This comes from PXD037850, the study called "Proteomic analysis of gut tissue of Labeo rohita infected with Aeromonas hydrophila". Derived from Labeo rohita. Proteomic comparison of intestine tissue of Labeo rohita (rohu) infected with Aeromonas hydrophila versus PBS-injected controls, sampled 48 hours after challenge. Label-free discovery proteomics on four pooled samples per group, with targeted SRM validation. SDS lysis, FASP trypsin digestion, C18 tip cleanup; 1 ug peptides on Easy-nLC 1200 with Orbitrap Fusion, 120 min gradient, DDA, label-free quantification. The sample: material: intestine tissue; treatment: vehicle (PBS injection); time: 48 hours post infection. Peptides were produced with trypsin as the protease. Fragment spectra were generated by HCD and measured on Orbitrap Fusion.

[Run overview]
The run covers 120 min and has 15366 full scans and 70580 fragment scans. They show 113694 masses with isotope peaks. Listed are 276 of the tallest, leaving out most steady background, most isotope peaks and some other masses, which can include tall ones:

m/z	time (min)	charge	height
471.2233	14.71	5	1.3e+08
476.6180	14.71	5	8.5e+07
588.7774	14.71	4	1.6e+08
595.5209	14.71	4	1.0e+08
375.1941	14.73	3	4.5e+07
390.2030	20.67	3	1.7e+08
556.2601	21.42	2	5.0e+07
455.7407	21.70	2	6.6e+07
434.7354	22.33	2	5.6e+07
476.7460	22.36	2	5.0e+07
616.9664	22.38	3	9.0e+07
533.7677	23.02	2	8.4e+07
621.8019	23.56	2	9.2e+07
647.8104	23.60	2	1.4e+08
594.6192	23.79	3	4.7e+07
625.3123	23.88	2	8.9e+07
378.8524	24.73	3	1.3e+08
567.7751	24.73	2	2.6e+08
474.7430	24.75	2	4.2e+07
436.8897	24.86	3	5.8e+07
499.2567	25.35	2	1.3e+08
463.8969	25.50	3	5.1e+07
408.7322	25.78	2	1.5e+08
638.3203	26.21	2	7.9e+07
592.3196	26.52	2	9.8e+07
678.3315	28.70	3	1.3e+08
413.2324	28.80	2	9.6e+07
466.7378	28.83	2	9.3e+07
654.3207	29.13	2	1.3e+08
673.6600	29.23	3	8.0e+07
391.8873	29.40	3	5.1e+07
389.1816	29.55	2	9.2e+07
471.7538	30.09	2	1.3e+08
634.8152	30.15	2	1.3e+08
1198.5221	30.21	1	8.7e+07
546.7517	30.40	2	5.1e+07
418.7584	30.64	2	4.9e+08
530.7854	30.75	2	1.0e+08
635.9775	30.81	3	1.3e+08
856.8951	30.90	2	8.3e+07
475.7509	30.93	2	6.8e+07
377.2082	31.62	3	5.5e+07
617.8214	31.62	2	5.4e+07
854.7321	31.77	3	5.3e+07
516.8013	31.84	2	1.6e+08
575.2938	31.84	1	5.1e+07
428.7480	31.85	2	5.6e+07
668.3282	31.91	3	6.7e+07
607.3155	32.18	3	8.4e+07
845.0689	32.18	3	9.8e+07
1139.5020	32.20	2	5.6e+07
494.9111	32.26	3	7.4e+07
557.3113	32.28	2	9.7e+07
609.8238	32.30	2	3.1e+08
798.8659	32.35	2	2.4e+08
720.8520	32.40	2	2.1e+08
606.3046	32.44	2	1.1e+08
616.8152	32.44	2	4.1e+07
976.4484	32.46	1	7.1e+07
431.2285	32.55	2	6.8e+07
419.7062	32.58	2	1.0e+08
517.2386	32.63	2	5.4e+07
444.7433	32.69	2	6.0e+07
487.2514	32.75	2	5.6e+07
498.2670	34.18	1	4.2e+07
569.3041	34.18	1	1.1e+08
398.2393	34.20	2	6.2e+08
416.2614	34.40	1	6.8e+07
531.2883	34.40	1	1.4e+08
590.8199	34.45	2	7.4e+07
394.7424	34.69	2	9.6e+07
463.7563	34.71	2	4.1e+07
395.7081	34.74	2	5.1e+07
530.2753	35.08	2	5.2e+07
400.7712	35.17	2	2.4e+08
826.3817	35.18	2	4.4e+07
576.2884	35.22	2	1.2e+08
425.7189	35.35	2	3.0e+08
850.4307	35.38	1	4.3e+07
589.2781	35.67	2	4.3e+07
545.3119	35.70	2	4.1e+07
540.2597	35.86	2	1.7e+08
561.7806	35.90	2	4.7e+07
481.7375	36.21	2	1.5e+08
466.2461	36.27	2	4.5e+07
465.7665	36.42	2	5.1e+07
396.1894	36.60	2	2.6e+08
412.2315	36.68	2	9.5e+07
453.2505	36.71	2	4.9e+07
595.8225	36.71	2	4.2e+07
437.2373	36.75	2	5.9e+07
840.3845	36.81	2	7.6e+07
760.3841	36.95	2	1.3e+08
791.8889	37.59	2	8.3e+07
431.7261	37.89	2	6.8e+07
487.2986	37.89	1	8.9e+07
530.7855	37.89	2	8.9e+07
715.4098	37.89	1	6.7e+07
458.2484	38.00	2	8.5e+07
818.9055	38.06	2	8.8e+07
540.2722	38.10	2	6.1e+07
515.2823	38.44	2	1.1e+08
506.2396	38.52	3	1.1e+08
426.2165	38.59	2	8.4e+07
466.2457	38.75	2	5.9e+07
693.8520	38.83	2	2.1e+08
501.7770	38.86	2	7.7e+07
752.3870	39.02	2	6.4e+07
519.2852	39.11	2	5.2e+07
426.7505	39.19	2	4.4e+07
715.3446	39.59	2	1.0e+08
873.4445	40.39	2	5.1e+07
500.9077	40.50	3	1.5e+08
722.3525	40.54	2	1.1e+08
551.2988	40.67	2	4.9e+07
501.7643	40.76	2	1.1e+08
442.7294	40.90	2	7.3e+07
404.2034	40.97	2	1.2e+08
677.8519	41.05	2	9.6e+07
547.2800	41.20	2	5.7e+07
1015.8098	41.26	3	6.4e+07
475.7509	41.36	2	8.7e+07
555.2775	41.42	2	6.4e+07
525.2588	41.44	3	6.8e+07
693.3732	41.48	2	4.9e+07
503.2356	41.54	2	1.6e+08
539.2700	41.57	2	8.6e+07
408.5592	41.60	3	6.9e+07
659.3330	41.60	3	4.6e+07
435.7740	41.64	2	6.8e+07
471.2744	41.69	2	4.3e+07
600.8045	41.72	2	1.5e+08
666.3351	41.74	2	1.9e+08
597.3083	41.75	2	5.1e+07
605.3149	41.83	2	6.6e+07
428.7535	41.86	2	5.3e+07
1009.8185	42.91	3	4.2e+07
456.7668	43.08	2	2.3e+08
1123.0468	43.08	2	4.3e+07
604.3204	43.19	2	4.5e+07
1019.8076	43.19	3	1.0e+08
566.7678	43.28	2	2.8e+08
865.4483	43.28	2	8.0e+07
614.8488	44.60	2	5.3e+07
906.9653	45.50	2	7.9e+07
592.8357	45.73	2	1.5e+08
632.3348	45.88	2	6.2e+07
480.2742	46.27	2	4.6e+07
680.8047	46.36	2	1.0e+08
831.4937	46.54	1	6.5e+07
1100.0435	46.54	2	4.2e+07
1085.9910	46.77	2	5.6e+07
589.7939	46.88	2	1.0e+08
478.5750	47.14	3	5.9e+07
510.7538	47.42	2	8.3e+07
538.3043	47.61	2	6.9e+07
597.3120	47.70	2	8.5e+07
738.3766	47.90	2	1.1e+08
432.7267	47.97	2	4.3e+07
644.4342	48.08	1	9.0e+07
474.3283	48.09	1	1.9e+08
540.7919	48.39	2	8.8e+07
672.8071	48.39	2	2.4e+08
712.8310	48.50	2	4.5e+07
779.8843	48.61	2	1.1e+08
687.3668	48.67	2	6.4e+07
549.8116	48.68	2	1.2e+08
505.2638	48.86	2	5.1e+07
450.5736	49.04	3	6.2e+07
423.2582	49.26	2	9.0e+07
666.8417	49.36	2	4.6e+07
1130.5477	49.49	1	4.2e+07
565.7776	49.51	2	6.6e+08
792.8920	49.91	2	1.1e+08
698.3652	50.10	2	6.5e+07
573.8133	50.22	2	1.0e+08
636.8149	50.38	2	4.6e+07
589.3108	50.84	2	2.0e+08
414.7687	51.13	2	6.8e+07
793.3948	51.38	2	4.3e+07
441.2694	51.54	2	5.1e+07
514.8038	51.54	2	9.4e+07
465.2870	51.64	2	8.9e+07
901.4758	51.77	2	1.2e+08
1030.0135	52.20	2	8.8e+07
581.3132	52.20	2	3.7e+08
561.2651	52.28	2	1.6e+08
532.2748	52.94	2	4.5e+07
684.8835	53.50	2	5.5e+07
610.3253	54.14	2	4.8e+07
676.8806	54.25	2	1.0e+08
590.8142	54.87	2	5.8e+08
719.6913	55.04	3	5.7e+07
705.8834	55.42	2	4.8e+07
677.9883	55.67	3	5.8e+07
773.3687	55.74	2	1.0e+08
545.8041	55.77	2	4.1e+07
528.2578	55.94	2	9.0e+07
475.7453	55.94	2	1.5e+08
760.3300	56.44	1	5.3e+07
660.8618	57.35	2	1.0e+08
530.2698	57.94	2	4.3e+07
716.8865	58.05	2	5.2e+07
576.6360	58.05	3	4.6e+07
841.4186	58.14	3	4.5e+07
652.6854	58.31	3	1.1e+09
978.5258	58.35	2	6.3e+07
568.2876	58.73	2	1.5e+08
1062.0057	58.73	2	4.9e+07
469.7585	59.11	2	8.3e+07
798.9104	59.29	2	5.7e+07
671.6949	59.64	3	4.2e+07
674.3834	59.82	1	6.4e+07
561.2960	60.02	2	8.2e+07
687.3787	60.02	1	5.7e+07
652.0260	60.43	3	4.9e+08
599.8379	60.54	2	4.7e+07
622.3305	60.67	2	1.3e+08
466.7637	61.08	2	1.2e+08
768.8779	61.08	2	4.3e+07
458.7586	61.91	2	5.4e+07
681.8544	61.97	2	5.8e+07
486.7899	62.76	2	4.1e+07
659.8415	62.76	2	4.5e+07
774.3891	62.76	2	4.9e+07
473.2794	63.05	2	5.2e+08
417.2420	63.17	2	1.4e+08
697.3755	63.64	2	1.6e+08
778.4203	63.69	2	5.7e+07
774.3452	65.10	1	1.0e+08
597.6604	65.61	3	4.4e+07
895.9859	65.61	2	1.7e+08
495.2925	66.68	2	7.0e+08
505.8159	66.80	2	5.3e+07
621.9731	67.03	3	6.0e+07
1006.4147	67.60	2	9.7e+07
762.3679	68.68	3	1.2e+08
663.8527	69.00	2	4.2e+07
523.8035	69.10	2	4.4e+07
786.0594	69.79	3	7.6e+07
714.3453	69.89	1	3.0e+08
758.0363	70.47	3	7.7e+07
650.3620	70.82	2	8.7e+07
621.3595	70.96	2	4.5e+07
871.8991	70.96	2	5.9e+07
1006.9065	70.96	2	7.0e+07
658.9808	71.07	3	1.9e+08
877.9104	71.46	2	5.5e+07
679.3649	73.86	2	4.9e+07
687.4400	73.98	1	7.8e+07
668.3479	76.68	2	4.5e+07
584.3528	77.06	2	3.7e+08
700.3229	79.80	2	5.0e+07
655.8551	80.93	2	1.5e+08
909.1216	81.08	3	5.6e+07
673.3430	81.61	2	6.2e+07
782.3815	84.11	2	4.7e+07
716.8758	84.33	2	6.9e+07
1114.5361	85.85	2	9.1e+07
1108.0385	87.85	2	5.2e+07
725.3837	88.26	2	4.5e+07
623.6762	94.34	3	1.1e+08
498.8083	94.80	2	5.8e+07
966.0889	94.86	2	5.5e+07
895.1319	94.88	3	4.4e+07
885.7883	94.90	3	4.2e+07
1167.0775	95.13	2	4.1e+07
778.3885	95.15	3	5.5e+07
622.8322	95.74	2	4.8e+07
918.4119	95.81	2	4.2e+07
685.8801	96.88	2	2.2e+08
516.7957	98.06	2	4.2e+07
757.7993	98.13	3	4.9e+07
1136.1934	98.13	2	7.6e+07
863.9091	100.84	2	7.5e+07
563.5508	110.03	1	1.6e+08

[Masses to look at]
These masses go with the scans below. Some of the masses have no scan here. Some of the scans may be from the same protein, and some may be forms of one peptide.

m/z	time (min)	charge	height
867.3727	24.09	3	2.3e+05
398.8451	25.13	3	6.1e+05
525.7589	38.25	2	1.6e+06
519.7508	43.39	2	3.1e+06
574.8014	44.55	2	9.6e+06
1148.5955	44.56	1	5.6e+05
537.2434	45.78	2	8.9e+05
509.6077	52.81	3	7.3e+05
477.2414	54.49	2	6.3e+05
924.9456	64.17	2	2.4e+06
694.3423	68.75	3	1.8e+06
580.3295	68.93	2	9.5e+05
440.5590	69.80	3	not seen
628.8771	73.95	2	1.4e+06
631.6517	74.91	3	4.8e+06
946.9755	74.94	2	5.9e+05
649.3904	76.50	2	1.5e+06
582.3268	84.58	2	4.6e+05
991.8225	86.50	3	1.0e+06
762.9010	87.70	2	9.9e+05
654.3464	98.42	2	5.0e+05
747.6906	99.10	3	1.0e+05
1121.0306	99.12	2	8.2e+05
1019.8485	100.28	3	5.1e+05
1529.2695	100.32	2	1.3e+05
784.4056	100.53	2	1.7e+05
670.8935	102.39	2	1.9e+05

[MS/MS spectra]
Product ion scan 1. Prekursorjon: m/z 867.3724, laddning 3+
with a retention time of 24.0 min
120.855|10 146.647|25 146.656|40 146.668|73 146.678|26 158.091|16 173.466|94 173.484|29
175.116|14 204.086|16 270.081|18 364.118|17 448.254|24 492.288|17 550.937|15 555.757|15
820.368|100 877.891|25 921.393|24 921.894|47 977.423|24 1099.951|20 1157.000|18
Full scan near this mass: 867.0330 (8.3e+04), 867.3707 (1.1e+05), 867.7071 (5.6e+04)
Peptide call: NASQDNQSDPNEQGHQNTADSVSR picked at isotope +1 [highly likely, 90%]
Ions assigned: a2 (158.09); y1 (175.12); y4 (448.25); y15++ (820.37); y16++ (877.89); y17++ (921.39); y17++ isotope (921.89); y20++ (1099.95)

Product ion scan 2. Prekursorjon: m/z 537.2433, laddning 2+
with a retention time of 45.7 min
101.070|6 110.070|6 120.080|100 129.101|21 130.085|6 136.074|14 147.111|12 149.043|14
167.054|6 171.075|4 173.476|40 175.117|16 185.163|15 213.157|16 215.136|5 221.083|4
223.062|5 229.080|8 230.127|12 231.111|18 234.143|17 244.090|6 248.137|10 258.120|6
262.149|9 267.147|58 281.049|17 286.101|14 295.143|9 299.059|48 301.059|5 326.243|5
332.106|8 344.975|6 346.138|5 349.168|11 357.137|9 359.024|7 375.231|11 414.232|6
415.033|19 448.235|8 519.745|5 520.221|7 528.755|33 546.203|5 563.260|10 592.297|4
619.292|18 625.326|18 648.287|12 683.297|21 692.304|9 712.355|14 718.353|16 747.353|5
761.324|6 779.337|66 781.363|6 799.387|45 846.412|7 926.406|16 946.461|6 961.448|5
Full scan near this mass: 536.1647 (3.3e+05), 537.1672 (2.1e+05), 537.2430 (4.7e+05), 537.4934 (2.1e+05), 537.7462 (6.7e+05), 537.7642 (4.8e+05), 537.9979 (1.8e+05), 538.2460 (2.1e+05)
Peptide call: FFSEDVDSK [almost certain, 99%]
Ions assigned: imm. F (120.08); y1-H2O (129.10); y1-NH3 (130.09); y1 (147.11); y2 (234.14); a2 (267.15); b2 (295.14); internal-SED (332.11); y3 (349.17); y4 (448.24); y5 (563.26); y6 (692.30); y7-H2O (761.32); y7 (779.34); y8 (926.41)

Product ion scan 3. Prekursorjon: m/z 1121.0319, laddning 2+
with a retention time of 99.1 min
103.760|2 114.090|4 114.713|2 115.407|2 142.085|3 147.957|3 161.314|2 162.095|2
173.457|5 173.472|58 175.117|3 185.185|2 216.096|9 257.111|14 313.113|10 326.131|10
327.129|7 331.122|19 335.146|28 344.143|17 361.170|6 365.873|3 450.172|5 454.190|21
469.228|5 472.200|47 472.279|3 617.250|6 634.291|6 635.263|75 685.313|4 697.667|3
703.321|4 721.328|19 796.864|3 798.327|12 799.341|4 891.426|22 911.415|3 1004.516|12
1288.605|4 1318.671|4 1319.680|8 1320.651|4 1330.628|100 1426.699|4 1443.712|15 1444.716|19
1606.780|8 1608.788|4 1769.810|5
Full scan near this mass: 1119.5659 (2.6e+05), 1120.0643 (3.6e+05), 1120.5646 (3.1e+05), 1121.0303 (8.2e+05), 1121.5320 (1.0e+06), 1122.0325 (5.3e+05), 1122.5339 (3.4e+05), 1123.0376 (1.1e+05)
Peptide call: (ac)-VDSQYYLPNDIGISALDC(cam)R [almost certain, 99%]
Ions assigned: a1 (114.09); b1 (142.09); y1 (175.12); internal-SQ (216.10); b2 (257.11); internal-DSQ-H2O (313.11); b3-H2O (326.13); internal-YY (327.13); internal-DSQ (331.12); y2 (335.15); b3 (344.14); y3 (450.17); b4-H2O (454.19); b4 (472.20); b5-H2O (617.25); y5 (634.29); b5 (635.26); y6-H2O (703.32); y6 (721.33); b6 (798.33); y8 (891.43); b7 (911.42); y9 (1004.52); y12 (1330.63); y13-NH3 (1426.70); y13 (1443.71); y13 isotope (1444.72); y14 (1606.78)

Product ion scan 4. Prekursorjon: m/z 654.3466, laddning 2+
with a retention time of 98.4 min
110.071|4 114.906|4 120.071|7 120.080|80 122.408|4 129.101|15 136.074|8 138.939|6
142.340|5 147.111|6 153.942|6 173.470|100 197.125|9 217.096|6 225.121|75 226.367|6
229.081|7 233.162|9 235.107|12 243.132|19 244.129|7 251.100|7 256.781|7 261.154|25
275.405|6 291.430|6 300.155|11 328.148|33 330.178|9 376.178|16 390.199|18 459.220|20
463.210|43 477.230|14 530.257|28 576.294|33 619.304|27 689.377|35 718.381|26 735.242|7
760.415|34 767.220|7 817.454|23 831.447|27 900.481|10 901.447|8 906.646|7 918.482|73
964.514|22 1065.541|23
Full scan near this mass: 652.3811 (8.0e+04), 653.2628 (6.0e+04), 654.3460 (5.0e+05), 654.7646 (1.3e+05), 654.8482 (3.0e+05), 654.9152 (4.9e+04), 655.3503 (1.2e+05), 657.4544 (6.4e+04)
Peptide call: (ac)-SLFSAALLSDNK [almost certain, 99%]
Ions assigned: imm. F (120.08); y1-H2O (129.10); y1 (147.11); internal-FS-H2O (217.10); b2-H2O (225.12); internal-FS (235.11); b2 (243.13); y2-NH3 (244.13); y2 (261.15); y3 (376.18); b3 (390.20); b4-H2O (459.22); y4 (463.21); b4 (477.23); b5-H2O (530.26); y5 (576.29); b6 (619.30); y6 (689.38); y7 (760.42); y8 (831.45); y9-NH3 (901.45); y9 (918.48); y10 (1065.54)

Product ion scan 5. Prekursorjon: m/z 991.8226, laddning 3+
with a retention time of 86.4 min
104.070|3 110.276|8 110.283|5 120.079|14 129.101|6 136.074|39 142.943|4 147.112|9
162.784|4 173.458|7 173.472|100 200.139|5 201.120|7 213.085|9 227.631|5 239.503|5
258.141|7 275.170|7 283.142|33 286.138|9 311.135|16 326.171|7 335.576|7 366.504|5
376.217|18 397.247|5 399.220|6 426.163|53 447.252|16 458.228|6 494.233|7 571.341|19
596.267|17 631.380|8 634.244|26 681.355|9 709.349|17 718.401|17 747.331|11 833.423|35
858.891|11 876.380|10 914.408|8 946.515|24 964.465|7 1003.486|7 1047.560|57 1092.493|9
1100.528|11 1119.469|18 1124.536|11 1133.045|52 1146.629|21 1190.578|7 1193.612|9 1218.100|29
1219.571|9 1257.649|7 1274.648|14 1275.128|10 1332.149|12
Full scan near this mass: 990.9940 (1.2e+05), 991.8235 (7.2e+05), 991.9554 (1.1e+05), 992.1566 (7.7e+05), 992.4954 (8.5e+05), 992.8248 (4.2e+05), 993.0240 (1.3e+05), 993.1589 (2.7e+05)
Peptide call: YFDLGLPYRDQTDDQVTIDSALATQK [almost certain, 99%]
Ions assigned: imm. F (120.08); y1-H2O (129.10); imm. Y (136.07); y1 (147.11); y2-NH3 (258.14); y2 (275.17); a2 (283.14); internal-DLG (286.14); b2 (311.14); y3 (376.22); internal-DLGL (399.22); b3 (426.16); y4 (447.25); b5 (596.27); y6 (631.38); a6 (681.36); b6 (709.35); y7 (718.40); y8 (833.42); b15++ (914.41); y9 (946.52); y10 (1047.56); y20-NH3++ (1124.54); y20++ (1133.05); y11 (1146.63); y22++ (1218.10); y12-NH3 (1257.65); y23++ (1274.65); y24++ (1332.15)

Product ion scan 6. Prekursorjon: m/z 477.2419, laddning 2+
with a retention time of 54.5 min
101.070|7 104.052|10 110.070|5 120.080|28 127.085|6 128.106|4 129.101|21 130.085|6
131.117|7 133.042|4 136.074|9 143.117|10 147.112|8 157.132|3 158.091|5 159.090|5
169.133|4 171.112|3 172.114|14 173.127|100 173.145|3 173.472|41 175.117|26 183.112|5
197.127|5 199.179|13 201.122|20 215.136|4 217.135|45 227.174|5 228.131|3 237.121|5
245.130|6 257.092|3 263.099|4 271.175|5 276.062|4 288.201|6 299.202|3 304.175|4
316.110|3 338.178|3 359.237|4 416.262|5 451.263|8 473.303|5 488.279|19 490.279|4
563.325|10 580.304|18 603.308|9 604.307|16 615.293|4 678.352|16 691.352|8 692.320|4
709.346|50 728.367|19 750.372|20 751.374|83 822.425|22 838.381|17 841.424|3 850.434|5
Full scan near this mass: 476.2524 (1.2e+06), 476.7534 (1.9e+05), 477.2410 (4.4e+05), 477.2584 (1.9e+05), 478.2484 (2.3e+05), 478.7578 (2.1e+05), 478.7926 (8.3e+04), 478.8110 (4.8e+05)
Peptide call: MLEEYIR [almost certain, 99%]
Ions assigned: imm. M (104.05); imm. Y (136.07); y1-NH3 (158.09); y1 (175.12); a2 (217.14); b2 (245.13); y2-NH3 (271.18); y2 (288.20); y3 (451.26); y4 (580.30); y5-NH3 (692.32); y5 (709.35); y6 (822.43)
Another precursor seems to contribute: TVFDEAIR/2 at m/z 475.75, with b2 (201.12); y3 (359.24); y4 (488.28); y5 (603.31); y6 (750.37)

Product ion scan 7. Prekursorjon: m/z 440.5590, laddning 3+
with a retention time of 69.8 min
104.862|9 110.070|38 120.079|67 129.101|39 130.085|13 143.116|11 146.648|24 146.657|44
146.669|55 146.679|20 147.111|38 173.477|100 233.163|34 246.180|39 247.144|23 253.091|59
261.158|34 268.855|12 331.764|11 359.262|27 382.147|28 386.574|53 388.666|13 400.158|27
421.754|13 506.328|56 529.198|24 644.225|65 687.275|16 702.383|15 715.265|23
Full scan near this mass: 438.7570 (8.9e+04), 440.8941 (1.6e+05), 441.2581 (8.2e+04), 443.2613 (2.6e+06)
Peptide call: HDFEDAVFLVK [almost certain, 99%]
Ions assigned: imm. H (110.07); imm. F (120.08); y1-H2O (129.10); y1-NH3 (130.09); y1 (147.11); internal-FL-CO (233.16); y2 (246.18); internal-VF (247.14); b2 (253.09); internal-FL (261.16); y3 (359.26); b3-H2O (382.15); b3 (400.16); y4 (506.33); b4 (529.20); b5 (644.23); b6 (715.27)

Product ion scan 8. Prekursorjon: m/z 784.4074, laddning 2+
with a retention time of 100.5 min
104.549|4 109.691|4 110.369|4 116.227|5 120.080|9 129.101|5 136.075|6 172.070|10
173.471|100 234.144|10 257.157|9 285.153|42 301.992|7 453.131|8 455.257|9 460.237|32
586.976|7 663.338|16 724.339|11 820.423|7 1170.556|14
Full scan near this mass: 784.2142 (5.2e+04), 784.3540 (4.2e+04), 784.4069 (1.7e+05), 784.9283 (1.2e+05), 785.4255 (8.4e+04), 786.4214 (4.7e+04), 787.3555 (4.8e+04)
Peptide call: (carb)-AGLLGLEFYTPESK [highly likely, 85%]
Ions assigned: imm. F (120.08); y1-H2O (129.10); imm. Y (136.08); b2 (172.07); y2 (234.14); a3 (257.16); b3 (285.15); b5 (455.26); y4 (460.24); y6 (724.34); y10 (1170.56)

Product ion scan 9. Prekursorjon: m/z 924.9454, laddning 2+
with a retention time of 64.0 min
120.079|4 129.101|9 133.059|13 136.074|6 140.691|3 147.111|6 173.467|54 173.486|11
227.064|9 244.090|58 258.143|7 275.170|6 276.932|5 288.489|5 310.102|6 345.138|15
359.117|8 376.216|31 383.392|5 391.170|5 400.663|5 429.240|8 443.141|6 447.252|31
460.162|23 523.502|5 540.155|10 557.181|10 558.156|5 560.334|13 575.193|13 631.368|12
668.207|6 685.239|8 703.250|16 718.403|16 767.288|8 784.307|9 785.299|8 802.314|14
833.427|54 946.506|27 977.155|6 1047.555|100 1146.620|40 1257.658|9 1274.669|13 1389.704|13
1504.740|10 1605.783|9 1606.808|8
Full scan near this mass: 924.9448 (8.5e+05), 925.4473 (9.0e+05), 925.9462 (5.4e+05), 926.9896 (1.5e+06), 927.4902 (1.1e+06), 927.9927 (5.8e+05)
Relative to scan 5, this peptide measures about 1124.57 Da lighter. Shared peaks include scan 5's y3, y4, y6, y7, y8, y9, y10 and y11.
Peptide call: DQTDDQVTIDSALATQK [almost certain, 99%]
Ions assigned: y1-H2O (129.10); y1 (147.11); b2-NH3 (227.06); b2 (244.09); y2-NH3 (258.14); y2 (275.17); b3 (345.14); internal-DDQ (359.12); y3 (376.22); y4-H2O (429.24); b4-NH3 (443.14); y4 (447.25); b4 (460.16); b5-H2O (557.18); b5-NH3 (558.16); y5 (560.33); b5 (575.19); y6 (631.37); b6-H2O (685.24); b6 (703.25); y7 (718.40); b7-H2O (784.31); b7-NH3 (785.30); b7 (802.31); y8 (833.43); y9 (946.51); y10 (1047.56); y11 (1146.62); y12-NH3 (1257.66); y12 (1274.67); y13 (1389.70); y14 (1504.74); y15 (1605.78)

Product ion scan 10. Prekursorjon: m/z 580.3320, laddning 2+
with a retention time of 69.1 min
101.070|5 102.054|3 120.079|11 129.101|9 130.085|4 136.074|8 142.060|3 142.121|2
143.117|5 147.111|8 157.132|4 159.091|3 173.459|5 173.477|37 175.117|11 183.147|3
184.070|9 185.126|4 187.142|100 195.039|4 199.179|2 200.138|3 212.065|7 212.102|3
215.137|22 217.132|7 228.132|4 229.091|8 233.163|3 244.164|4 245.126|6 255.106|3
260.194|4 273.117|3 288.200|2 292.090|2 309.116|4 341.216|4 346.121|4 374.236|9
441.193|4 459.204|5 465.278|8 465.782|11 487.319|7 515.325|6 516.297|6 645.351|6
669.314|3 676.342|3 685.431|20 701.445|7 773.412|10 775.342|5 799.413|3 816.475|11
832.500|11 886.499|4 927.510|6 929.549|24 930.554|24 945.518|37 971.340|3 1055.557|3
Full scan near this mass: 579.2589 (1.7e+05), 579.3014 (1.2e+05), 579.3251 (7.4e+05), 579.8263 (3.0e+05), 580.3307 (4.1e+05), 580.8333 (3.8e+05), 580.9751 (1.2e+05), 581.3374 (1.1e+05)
Peptide call: TIEDTLINIK [almost certain, 99%]
Ions assigned: imm. E (102.05); y1-H2O (129.10); y1-NH3 (130.09); y1 (147.11); a2 (187.14); b2 (215.14); y2 (260.19); internal-LIN (341.22); internal-EDT (346.12); y3 (374.24); b4-H2O (441.19); b4 (459.20); y4 (487.32); y6 (701.45); y7 (816.48); y8-H2O (927.51); y8 (945.52)

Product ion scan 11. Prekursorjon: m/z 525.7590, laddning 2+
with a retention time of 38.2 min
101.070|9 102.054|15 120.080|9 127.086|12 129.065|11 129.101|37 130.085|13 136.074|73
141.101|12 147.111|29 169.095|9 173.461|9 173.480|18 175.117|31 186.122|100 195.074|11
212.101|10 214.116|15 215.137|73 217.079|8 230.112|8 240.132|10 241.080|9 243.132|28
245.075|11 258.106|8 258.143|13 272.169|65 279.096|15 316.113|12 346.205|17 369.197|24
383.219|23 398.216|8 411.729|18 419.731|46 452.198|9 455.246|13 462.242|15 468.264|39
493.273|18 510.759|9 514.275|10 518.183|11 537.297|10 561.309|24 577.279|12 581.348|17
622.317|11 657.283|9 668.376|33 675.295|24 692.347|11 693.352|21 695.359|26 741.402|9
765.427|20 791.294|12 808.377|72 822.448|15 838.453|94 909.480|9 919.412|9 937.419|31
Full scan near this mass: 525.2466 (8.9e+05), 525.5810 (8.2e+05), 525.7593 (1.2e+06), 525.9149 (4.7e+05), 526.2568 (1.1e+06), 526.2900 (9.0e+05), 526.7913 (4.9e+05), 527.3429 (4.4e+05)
Peptide call: LEDAEFAQK [almost certain, 99%]
Ions assigned: imm. Q (101.07); imm. E (102.05); imm. F (120.08); y1-H2O (129.10); y1-NH3 (130.09); y1 (147.11); a2 (215.14); b2 (243.13); y2-NH3 (258.14); internal-EDA (316.11); y3 (346.21); y4 (493.27); y5 (622.32); y6 (693.35); y7 (808.38); y8-H2O (919.41); y8 (937.42)

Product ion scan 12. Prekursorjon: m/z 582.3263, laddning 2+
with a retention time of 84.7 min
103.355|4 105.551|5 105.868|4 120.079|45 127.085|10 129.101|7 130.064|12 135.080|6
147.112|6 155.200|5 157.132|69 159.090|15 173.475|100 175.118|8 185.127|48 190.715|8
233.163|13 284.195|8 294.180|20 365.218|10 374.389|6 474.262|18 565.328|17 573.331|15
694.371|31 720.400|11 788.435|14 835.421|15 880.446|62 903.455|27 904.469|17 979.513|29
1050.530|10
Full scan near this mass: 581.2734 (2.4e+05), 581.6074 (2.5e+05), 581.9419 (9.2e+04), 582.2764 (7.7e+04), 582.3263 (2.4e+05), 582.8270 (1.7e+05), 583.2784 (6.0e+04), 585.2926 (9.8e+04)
Peptide call: ALVWESLAFK [almost certain, 99%]
Ions assigned: imm. F (120.08); y1-H2O (129.10); y1 (147.11); a2 (157.13); imm. W (159.09); b2 (185.13); b3 (284.20); y2 (294.18); y3 (365.22); y5 (565.33); y6 (694.37); y7 (880.45); y8 (979.51)

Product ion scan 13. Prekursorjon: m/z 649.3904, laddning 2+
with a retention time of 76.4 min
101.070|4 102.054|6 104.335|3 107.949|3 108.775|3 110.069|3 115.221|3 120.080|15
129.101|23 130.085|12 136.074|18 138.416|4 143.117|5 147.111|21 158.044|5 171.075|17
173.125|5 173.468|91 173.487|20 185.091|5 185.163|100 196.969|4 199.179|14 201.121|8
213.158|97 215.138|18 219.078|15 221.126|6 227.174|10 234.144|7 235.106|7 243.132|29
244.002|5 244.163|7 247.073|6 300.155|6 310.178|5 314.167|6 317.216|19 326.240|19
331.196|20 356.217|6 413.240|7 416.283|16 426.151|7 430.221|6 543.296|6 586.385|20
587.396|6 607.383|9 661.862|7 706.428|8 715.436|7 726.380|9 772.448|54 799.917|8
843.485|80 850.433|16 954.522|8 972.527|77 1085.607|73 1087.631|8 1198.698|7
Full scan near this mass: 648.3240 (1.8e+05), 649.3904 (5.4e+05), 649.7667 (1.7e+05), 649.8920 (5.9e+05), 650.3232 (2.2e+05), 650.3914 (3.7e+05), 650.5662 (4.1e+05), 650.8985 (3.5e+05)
Peptide call: VLLEAGEGLVGLK [almost certain, 99%]
Ions assigned: imm. E (102.05); y1-H2O (129.10); y1-NH3 (130.09); y1 (147.11); a2 (185.16); internal-LL-CO (199.18); b2 (213.16); internal-LE-CO (215.14); internal-LL (227.17); internal-LE (243.13); internal-EGL (300.16); internal-LEA (314.17); y3 (317.22); b3 (326.24); internal-LLE (356.22); y9-H2O++ (413.24); y4 (416.28); y6 (586.39); y8 (772.45); y9 (843.49); y10-H2O (954.52); y10 (972.53); y11 (1085.61); y12 (1198.70)

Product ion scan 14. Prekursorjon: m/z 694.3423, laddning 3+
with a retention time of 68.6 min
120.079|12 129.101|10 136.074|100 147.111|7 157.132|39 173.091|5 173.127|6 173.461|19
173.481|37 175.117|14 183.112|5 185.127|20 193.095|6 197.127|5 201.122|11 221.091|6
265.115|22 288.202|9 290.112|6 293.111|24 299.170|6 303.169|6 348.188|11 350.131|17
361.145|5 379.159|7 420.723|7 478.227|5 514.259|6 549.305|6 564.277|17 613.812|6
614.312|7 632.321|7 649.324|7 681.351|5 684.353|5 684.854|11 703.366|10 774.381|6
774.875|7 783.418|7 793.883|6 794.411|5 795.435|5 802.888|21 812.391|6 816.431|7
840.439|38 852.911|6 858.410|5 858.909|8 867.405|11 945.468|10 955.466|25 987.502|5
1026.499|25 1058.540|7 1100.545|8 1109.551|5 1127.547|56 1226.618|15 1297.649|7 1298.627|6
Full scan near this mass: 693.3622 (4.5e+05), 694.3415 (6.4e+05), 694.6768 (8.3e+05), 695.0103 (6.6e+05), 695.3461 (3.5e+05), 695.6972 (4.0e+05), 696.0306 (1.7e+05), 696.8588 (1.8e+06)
Peptide call: ALYEGYSAVTADGPHNFLR [almost certain, 99%]
Ions assigned: imm. F (120.08); imm. Y (136.07); a2 (157.13); internal-TA (173.09); internal-VT-CO (173.13); y1 (175.12); internal-VT-H2O (183.11); b2 (185.13); internal-GY-CO (193.10); internal-VT (201.12); internal-GY (221.09); internal-YE-CO (265.12); y2 (288.20); internal-YE (293.11); b3 (348.19); internal-YEG (350.13); internal-GYSA (379.16); y7++ (420.72); y4 (549.31); y10++ (564.28); y11++ (613.81); y11++ isotope (614.31); y12++ (649.32); y14++ (774.38); y6 (783.42); y15-H2O++ (793.88); y15++ (802.89); y7 (840.44); y16-H2O++ (858.41); y16-H2O++ isotope (858.91); y16++ (867.41); y8 (955.47); y9 (1026.50); y10 (1127.55); y11 (1226.62); y12 (1297.65)

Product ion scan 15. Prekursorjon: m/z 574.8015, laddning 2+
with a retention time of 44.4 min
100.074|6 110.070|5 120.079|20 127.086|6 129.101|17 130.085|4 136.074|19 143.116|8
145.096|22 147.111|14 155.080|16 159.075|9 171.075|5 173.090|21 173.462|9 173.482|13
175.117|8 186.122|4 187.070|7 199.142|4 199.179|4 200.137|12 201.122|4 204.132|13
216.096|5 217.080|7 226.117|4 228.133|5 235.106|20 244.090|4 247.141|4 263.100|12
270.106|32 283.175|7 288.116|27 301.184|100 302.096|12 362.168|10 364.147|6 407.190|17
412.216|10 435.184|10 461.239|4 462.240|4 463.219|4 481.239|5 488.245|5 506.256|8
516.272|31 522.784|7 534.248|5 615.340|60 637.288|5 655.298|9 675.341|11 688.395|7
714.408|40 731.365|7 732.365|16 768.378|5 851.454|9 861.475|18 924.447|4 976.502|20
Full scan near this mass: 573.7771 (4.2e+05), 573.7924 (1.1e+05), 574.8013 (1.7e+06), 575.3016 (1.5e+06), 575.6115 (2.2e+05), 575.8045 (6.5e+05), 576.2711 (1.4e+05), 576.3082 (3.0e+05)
Peptide call: ATDFVVSQPGK [almost certain, 99%]
Ions assigned: imm. F (120.08); y1-H2O (129.10); y1-NH3 (130.09); a2 (145.10); y1 (147.11); b2-H2O (155.08); b2 (173.09); y2-H2O (186.12); internal-VV (199.14); y2 (204.13); internal-SQ (216.10); internal-TD (217.08); internal-QP (226.12); internal-DF-CO (235.11); internal-FV (247.14); internal-DF (263.10); b3-H2O (270.11); y3-H2O (283.18); b3 (288.12); y3 (301.18); internal-DFV (362.17); internal-TDF (364.15); a4 (407.19); y4-NH3 (412.22); b4 (435.18); a5 (506.26); y5 (516.27); b5 (534.25); y6 (615.34); y7 (714.41); y8 (861.48); y9 (976.50)

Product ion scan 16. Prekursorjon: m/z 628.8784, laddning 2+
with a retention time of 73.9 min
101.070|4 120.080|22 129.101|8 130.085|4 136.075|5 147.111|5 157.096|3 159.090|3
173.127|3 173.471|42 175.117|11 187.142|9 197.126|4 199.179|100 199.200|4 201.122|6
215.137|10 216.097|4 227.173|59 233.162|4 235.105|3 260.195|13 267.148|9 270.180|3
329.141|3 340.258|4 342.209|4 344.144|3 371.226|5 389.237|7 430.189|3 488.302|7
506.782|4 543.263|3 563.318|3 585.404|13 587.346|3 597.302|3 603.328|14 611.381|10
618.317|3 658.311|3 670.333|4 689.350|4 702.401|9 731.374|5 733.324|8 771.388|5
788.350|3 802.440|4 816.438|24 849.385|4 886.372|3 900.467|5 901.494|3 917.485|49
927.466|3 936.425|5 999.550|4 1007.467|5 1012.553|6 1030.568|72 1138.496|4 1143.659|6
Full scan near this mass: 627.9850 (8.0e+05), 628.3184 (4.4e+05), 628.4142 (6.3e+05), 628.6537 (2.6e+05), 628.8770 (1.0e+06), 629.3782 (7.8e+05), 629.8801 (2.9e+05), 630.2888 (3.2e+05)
Peptide call: LILTNVDVELK [almost certain, 99%]
Ions assigned: y1-H2O (129.10); y1-NH3 (130.09); y1 (147.11); internal-LT-CO (187.14); internal-LT-H2O (197.13); a2 (199.18); internal-LT (215.14); internal-TN (216.10); b2 (227.17); y2 (260.20); internal-NVD (329.14); b3 (340.26); internal-DVE (344.14); y3-H2O (371.23); y3 (389.24); internal-TNVD (430.19); y4 (488.30); y9-H2O++ (506.78); y10-H2O++ (563.32); y5 (603.33); y6 (702.40); y7 (816.44); y8-NH3 (900.47); y8 (917.49); y9-H2O (1012.55); y9 (1030.57); y10 (1143.66)

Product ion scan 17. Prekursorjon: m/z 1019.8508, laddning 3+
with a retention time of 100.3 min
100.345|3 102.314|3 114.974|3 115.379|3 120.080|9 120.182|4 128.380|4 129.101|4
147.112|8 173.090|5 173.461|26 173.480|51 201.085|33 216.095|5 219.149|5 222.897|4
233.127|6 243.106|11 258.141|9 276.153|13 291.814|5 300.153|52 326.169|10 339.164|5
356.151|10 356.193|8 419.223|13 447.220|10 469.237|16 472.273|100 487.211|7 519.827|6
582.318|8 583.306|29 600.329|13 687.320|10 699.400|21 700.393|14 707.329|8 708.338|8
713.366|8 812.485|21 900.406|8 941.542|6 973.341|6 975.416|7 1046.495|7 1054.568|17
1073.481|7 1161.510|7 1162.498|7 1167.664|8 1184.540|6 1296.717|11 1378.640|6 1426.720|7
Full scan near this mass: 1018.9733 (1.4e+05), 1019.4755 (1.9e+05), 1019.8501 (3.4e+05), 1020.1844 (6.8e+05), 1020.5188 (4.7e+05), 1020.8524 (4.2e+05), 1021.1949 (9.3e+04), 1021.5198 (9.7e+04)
Peptide call: AEVFPYPEITNEELEELNQLVQPVEK [highly likely, 90%]
Ions assigned: imm. F (120.08); y1-H2O (129.10); y1 (147.11); a2 (173.09); b2 (201.09); internal-TN (216.10); internal-NQ (243.11); y2-H2O (258.14); y2 (276.15); b3 (300.15); internal-PVE (326.17); a4 (419.22); b4 (447.22); y4 (472.27); internal-PYPE (487.21); y5-H2O (582.32); y5-NH3 (583.31); y5 (600.33); y6 (699.40); b6 (707.33); y7 (812.49); y10 (1167.66); y11 (1296.72)

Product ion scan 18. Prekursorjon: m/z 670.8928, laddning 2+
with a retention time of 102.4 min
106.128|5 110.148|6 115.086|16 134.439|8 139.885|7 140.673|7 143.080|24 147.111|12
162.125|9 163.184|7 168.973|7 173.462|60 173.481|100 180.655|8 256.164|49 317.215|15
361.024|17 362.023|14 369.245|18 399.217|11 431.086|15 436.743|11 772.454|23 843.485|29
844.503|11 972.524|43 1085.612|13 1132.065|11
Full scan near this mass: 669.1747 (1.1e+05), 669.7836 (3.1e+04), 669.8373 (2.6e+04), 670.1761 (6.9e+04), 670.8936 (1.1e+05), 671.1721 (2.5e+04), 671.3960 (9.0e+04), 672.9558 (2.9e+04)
Compared with scan 13, this peptide measures about 43.00 Da heavier. The peaks in common include that scan's y1, y3, y8, y9, y10 and y11. Moved by the same mass: scan 13's b2 to 256.16, b3 to 369.25.
Peptide call: (carb)-VLLEAGEGLVGLK [highly likely, 85%]
Ions assigned: a1 (115.09); b1 (143.08); y1 (147.11); b2 (256.16); y3 (317.22); b3 (369.25); internal-EGLV (399.22); y8 (772.45); y9 (843.49); y10 (972.52); y11 (1085.61)

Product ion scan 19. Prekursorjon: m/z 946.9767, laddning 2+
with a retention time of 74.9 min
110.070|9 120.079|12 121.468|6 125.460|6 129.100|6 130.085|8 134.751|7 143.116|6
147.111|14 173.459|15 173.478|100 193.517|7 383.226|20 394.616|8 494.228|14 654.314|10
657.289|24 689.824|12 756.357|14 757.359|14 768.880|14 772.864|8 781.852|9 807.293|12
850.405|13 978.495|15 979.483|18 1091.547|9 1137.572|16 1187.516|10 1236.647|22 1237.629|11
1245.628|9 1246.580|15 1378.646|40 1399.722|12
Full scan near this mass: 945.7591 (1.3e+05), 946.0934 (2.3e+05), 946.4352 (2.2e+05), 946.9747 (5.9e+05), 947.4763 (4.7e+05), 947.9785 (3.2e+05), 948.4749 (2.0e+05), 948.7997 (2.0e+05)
Peptide call: LNEHYVNTTDFLDAIK [highly likely, 90%]
Ions assigned: imm. H (110.07); imm. F (120.08); y1-H2O (129.10); y1-NH3 (130.09); y1 (147.11); b4 (494.23); b5 (657.29); b6 (756.36); y13++ (768.88); b13++ (781.85); y10 (1137.57); b10 (1187.52); y11 (1236.65)

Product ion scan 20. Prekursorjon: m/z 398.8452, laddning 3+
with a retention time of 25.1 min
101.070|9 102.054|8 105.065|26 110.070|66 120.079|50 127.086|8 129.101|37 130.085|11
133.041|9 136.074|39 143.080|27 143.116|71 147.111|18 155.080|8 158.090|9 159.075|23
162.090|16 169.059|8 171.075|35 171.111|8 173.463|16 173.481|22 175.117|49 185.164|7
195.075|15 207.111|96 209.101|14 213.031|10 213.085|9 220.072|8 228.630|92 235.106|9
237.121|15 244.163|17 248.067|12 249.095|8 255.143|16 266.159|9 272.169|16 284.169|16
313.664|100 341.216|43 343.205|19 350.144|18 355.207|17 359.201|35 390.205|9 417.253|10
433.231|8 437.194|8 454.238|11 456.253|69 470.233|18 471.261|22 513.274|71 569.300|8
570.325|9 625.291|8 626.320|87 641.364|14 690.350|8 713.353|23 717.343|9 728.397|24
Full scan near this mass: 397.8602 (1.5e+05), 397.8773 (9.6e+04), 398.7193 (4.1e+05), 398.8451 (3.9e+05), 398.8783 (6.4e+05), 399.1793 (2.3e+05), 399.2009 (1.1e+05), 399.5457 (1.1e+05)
Peptide call: SFSC(cam)GSVDAHK [highly likely, 95%]
Ions assigned: imm. H (110.07); imm. F (120.08); y1-H2O (129.10); y1-NH3 (130.09); imm. C(cam) (133.04); y1 (147.11); a2 (207.11); b2 (235.11); y2-H2O (266.16); y2 (284.17); y3 (355.21); y8++ (437.19); y4 (470.23); y5 (569.30); y7 (713.35)

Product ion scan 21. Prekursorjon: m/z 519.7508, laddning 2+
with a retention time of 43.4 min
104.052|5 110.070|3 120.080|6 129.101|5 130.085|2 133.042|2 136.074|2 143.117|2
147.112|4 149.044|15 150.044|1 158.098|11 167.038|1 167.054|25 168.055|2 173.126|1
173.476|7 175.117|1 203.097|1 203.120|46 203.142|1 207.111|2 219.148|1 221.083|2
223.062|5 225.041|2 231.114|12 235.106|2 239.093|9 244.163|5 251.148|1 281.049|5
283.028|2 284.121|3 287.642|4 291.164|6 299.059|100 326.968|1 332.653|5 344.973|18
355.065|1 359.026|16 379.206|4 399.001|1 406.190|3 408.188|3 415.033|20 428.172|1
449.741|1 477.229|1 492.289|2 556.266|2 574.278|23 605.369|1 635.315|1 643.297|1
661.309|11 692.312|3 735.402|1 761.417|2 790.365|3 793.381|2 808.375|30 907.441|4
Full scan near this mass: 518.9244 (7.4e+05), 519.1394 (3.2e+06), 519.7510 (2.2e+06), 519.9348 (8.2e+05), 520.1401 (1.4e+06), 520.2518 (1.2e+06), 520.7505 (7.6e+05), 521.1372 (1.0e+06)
Peptide call: MVFSPADGSK [almost certain, 99%]
Ions assigned: imm. M (104.05); imm. F (120.08); y1-H2O (129.10); y1-NH3 (130.09); y1 (147.11); a2 (203.12); b2 (231.11); internal-PAD (284.12); y6++ (287.64); y3 (291.16); y4 (406.19); internal-PADGS (428.17); y5 (477.23); y6-H2O (556.27); y6 (574.28); y7-H2O (643.30); y7 (661.31); y8-H2O (790.37); y8 (808.38); y9 (907.44)

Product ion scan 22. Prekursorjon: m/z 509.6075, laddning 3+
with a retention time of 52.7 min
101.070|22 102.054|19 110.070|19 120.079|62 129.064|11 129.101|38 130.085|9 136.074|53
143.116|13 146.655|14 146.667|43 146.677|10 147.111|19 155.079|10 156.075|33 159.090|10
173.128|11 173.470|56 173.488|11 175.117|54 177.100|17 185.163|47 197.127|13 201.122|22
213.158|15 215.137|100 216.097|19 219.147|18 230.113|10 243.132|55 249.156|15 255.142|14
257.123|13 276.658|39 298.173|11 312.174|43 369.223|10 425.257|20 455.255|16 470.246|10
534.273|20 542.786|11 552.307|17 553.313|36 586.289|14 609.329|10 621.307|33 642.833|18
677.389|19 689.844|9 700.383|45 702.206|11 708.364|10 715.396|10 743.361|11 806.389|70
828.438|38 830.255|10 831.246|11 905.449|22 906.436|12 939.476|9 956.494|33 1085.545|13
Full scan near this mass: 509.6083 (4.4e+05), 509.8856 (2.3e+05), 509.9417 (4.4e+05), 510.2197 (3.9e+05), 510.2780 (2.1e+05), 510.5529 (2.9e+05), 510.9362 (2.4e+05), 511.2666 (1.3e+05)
Peptide call: IELSQQQFQIHR [almost certain, 99%]
Ions assigned: imm. Q (101.07); imm. E (102.05); imm. H (110.07); imm. F (120.08); y1 (175.12); a2 (215.14); b2 (243.13); y2 (312.17); y3 (425.26); y8-NH3++ (534.27); y8++ (542.79); y4 (553.31); y9++ (586.29); y10++ (642.83); y5 (700.38); y6 (828.44); y7-NH3 (939.48); y7 (956.49)

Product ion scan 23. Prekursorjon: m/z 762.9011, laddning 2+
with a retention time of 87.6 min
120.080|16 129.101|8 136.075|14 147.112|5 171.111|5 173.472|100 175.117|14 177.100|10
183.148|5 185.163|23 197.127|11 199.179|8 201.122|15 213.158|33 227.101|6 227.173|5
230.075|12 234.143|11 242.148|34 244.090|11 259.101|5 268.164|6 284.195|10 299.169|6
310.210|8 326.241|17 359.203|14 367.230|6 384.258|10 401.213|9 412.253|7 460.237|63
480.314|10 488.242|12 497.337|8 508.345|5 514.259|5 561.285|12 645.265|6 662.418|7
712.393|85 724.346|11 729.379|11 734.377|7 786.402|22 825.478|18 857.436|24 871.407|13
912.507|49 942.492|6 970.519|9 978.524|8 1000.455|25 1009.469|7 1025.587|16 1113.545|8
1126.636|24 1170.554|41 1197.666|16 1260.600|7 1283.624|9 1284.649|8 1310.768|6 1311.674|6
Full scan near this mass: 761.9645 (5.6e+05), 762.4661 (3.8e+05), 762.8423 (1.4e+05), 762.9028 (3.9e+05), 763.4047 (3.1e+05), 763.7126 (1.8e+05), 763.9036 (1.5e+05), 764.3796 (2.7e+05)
Relative to scan 8, the neutral mass is about 43.01 Da lighter. Recurring here: scan 8's y2, y4, y6 and y10. Moved by the same mass: that scan's b3 to 242.15, b5 to 412.25.
Peptide call: AGLLGLEFYTPESK [almost certain, 99%]
Ions assigned: imm. F (120.08); y1-H2O (129.10); imm. Y (136.08); y1 (147.11); y2 (234.14); b3 (242.15); internal-GLL (284.20); a5 (384.26); b5 (412.25); y4 (460.24); y5 (561.29); y6 (724.35); y7 (871.41); y8 (1000.46); y9 (1113.55); y10 (1170.55)
Another precursor seems to contribute: VLLATLSIPITPER/2 at m/z 761.96, with y1 (175.12); b2 (213.16); b3 (326.24); y3 (401.21); y6 (712.39); y7 (825.48); y8 (912.51); y9 (1025.59); y10 (1126.64)

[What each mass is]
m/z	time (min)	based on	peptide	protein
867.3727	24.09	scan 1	NASQDNQSDPNEQGHQNTADSVSR picked at isotope +1	Arfaptin-1 (A0ABQ8N0D6)
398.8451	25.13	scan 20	SFSC(cam)GSVDAHK	Dipeptidyl peptidase 3 (A0A498N600)
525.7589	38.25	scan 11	LEDAEFAQK	Dipeptidyl peptidase 3 (A0A498N600)
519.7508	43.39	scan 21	MVFSPADGSK	isocitrate dehydrogenase (NADP(+)) (A0A498LB05)
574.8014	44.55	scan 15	ATDFVVSQPGK	isocitrate dehydrogenase (NADP(+)) (A0A498LB05)
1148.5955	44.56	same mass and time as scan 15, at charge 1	ATDFVVSQPGK	isocitrate dehydrogenase (NADP(+)) (A0A498LB05)
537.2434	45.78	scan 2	FFSEDVDSK	Complex I assembly factor ACAD9, mitochondrial (A0ABQ8M8F0)
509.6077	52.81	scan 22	IELSQQQFQIHR	Arfaptin-1 (A0ABQ8N0D6)
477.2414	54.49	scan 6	MLEEYIR	Dipeptidyl peptidase 3 (A0A498N600)
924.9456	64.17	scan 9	DQTDDQVTIDSALATQK	isocitrate dehydrogenase (NADP(+)) (A0A498LB05)
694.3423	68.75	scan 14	ALYEGYSAVTADGPHNFLR	Dipeptidyl peptidase 3 (A0A498N600)
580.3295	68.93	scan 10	TIEDTLINIK	Arfaptin-1 (A0ABQ8N0D6)
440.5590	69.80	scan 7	HDFEDAVFLVK	Dipeptidyl peptidase 3 (A0A498N600)
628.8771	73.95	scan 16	LILTNVDVELK	isocitrate dehydrogenase (NADP(+)) (A0A498LB05)
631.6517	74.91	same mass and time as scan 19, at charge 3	LNEHYVNTTDFLDAIK	isocitrate dehydrogenase (NADP(+)) (A0A498LB05)
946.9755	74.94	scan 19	LNEHYVNTTDFLDAIK	isocitrate dehydrogenase (NADP(+)) (A0A498LB05)
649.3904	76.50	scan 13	VLLEAGEGLVGLK	Dipeptidyl peptidase 3 (A0A498N600)
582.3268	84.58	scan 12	ALVWESLAFK	Dipeptidyl peptidase 3 (A0A498N600)
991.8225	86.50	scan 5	YFDLGLPYRDQTDDQVTIDSALATQK	isocitrate dehydrogenase (NADP(+)) (A0A498LB05)
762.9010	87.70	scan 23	AGLLGLEFYTPESK	Dipeptidyl peptidase 3 (A0A498N600)
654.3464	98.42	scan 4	(ac)-SLFSAALLSDNK	Interferon-induced protein 44-like (A0ABQ8LHH5)
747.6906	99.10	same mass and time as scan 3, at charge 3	(ac)-VDSQYYLPNDIGISALDC(cam)R	Dipeptidyl peptidase 3 (A0A498N600)
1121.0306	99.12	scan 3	(ac)-VDSQYYLPNDIGISALDC(cam)R	Dipeptidyl peptidase 3 (A0A498N600)
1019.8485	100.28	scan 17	AEVFPYPEITNEELEELNQLVQPVEK	Complex I assembly factor ACAD9, mitochondrial (A0ABQ8M8F0)
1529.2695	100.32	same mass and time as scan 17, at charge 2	AEVFPYPEITNEELEELNQLVQPVEK	Complex I assembly factor ACAD9, mitochondrial (A0ABQ8M8F0)
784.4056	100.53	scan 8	(carb)-AGLLGLEFYTPESK	Dipeptidyl peptidase 3 (A0A498N600)
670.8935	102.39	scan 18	(carb)-VLLEAGEGLVGLK	Dipeptidyl peptidase 3 (A0A498N600)

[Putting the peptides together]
- Scans 1, 10 and 22: 3 peptides of Arfaptin-1 (H4Q32_005294, A0ABQ8N0D6). These scans cover residues 11-34, 359-368 and 400-411 of its 483 residues.
- Scans 2 and 17: 2 peptides of Complex I assembly factor ACAD9, mitochondrial (H4Q32_023376, A0ABQ8M8F0). These scans cover residues 61-95 of its 581 residues.
- Scans 3, 6, 7, 8, 11, 12, 13, 14, 18, 20 and 23: 9 peptides of Dipeptidyl peptidase 3 (ROHU_020567, A0A498N600). These scans cover residues 2-20, 125-134, 178-186, 236-246, 276-293, 527-540, 556-568 and 617-635 of its 705 residues.
- Scans 5, 9, 15, 16, 19 and 21: 6 peptides of isocitrate dehydrogenase (NADP(+)) (ROHU_006959, A0A498LB05). These scans cover residues 509-545, 620-630, 633-642 and 866-881 of its 890 residues.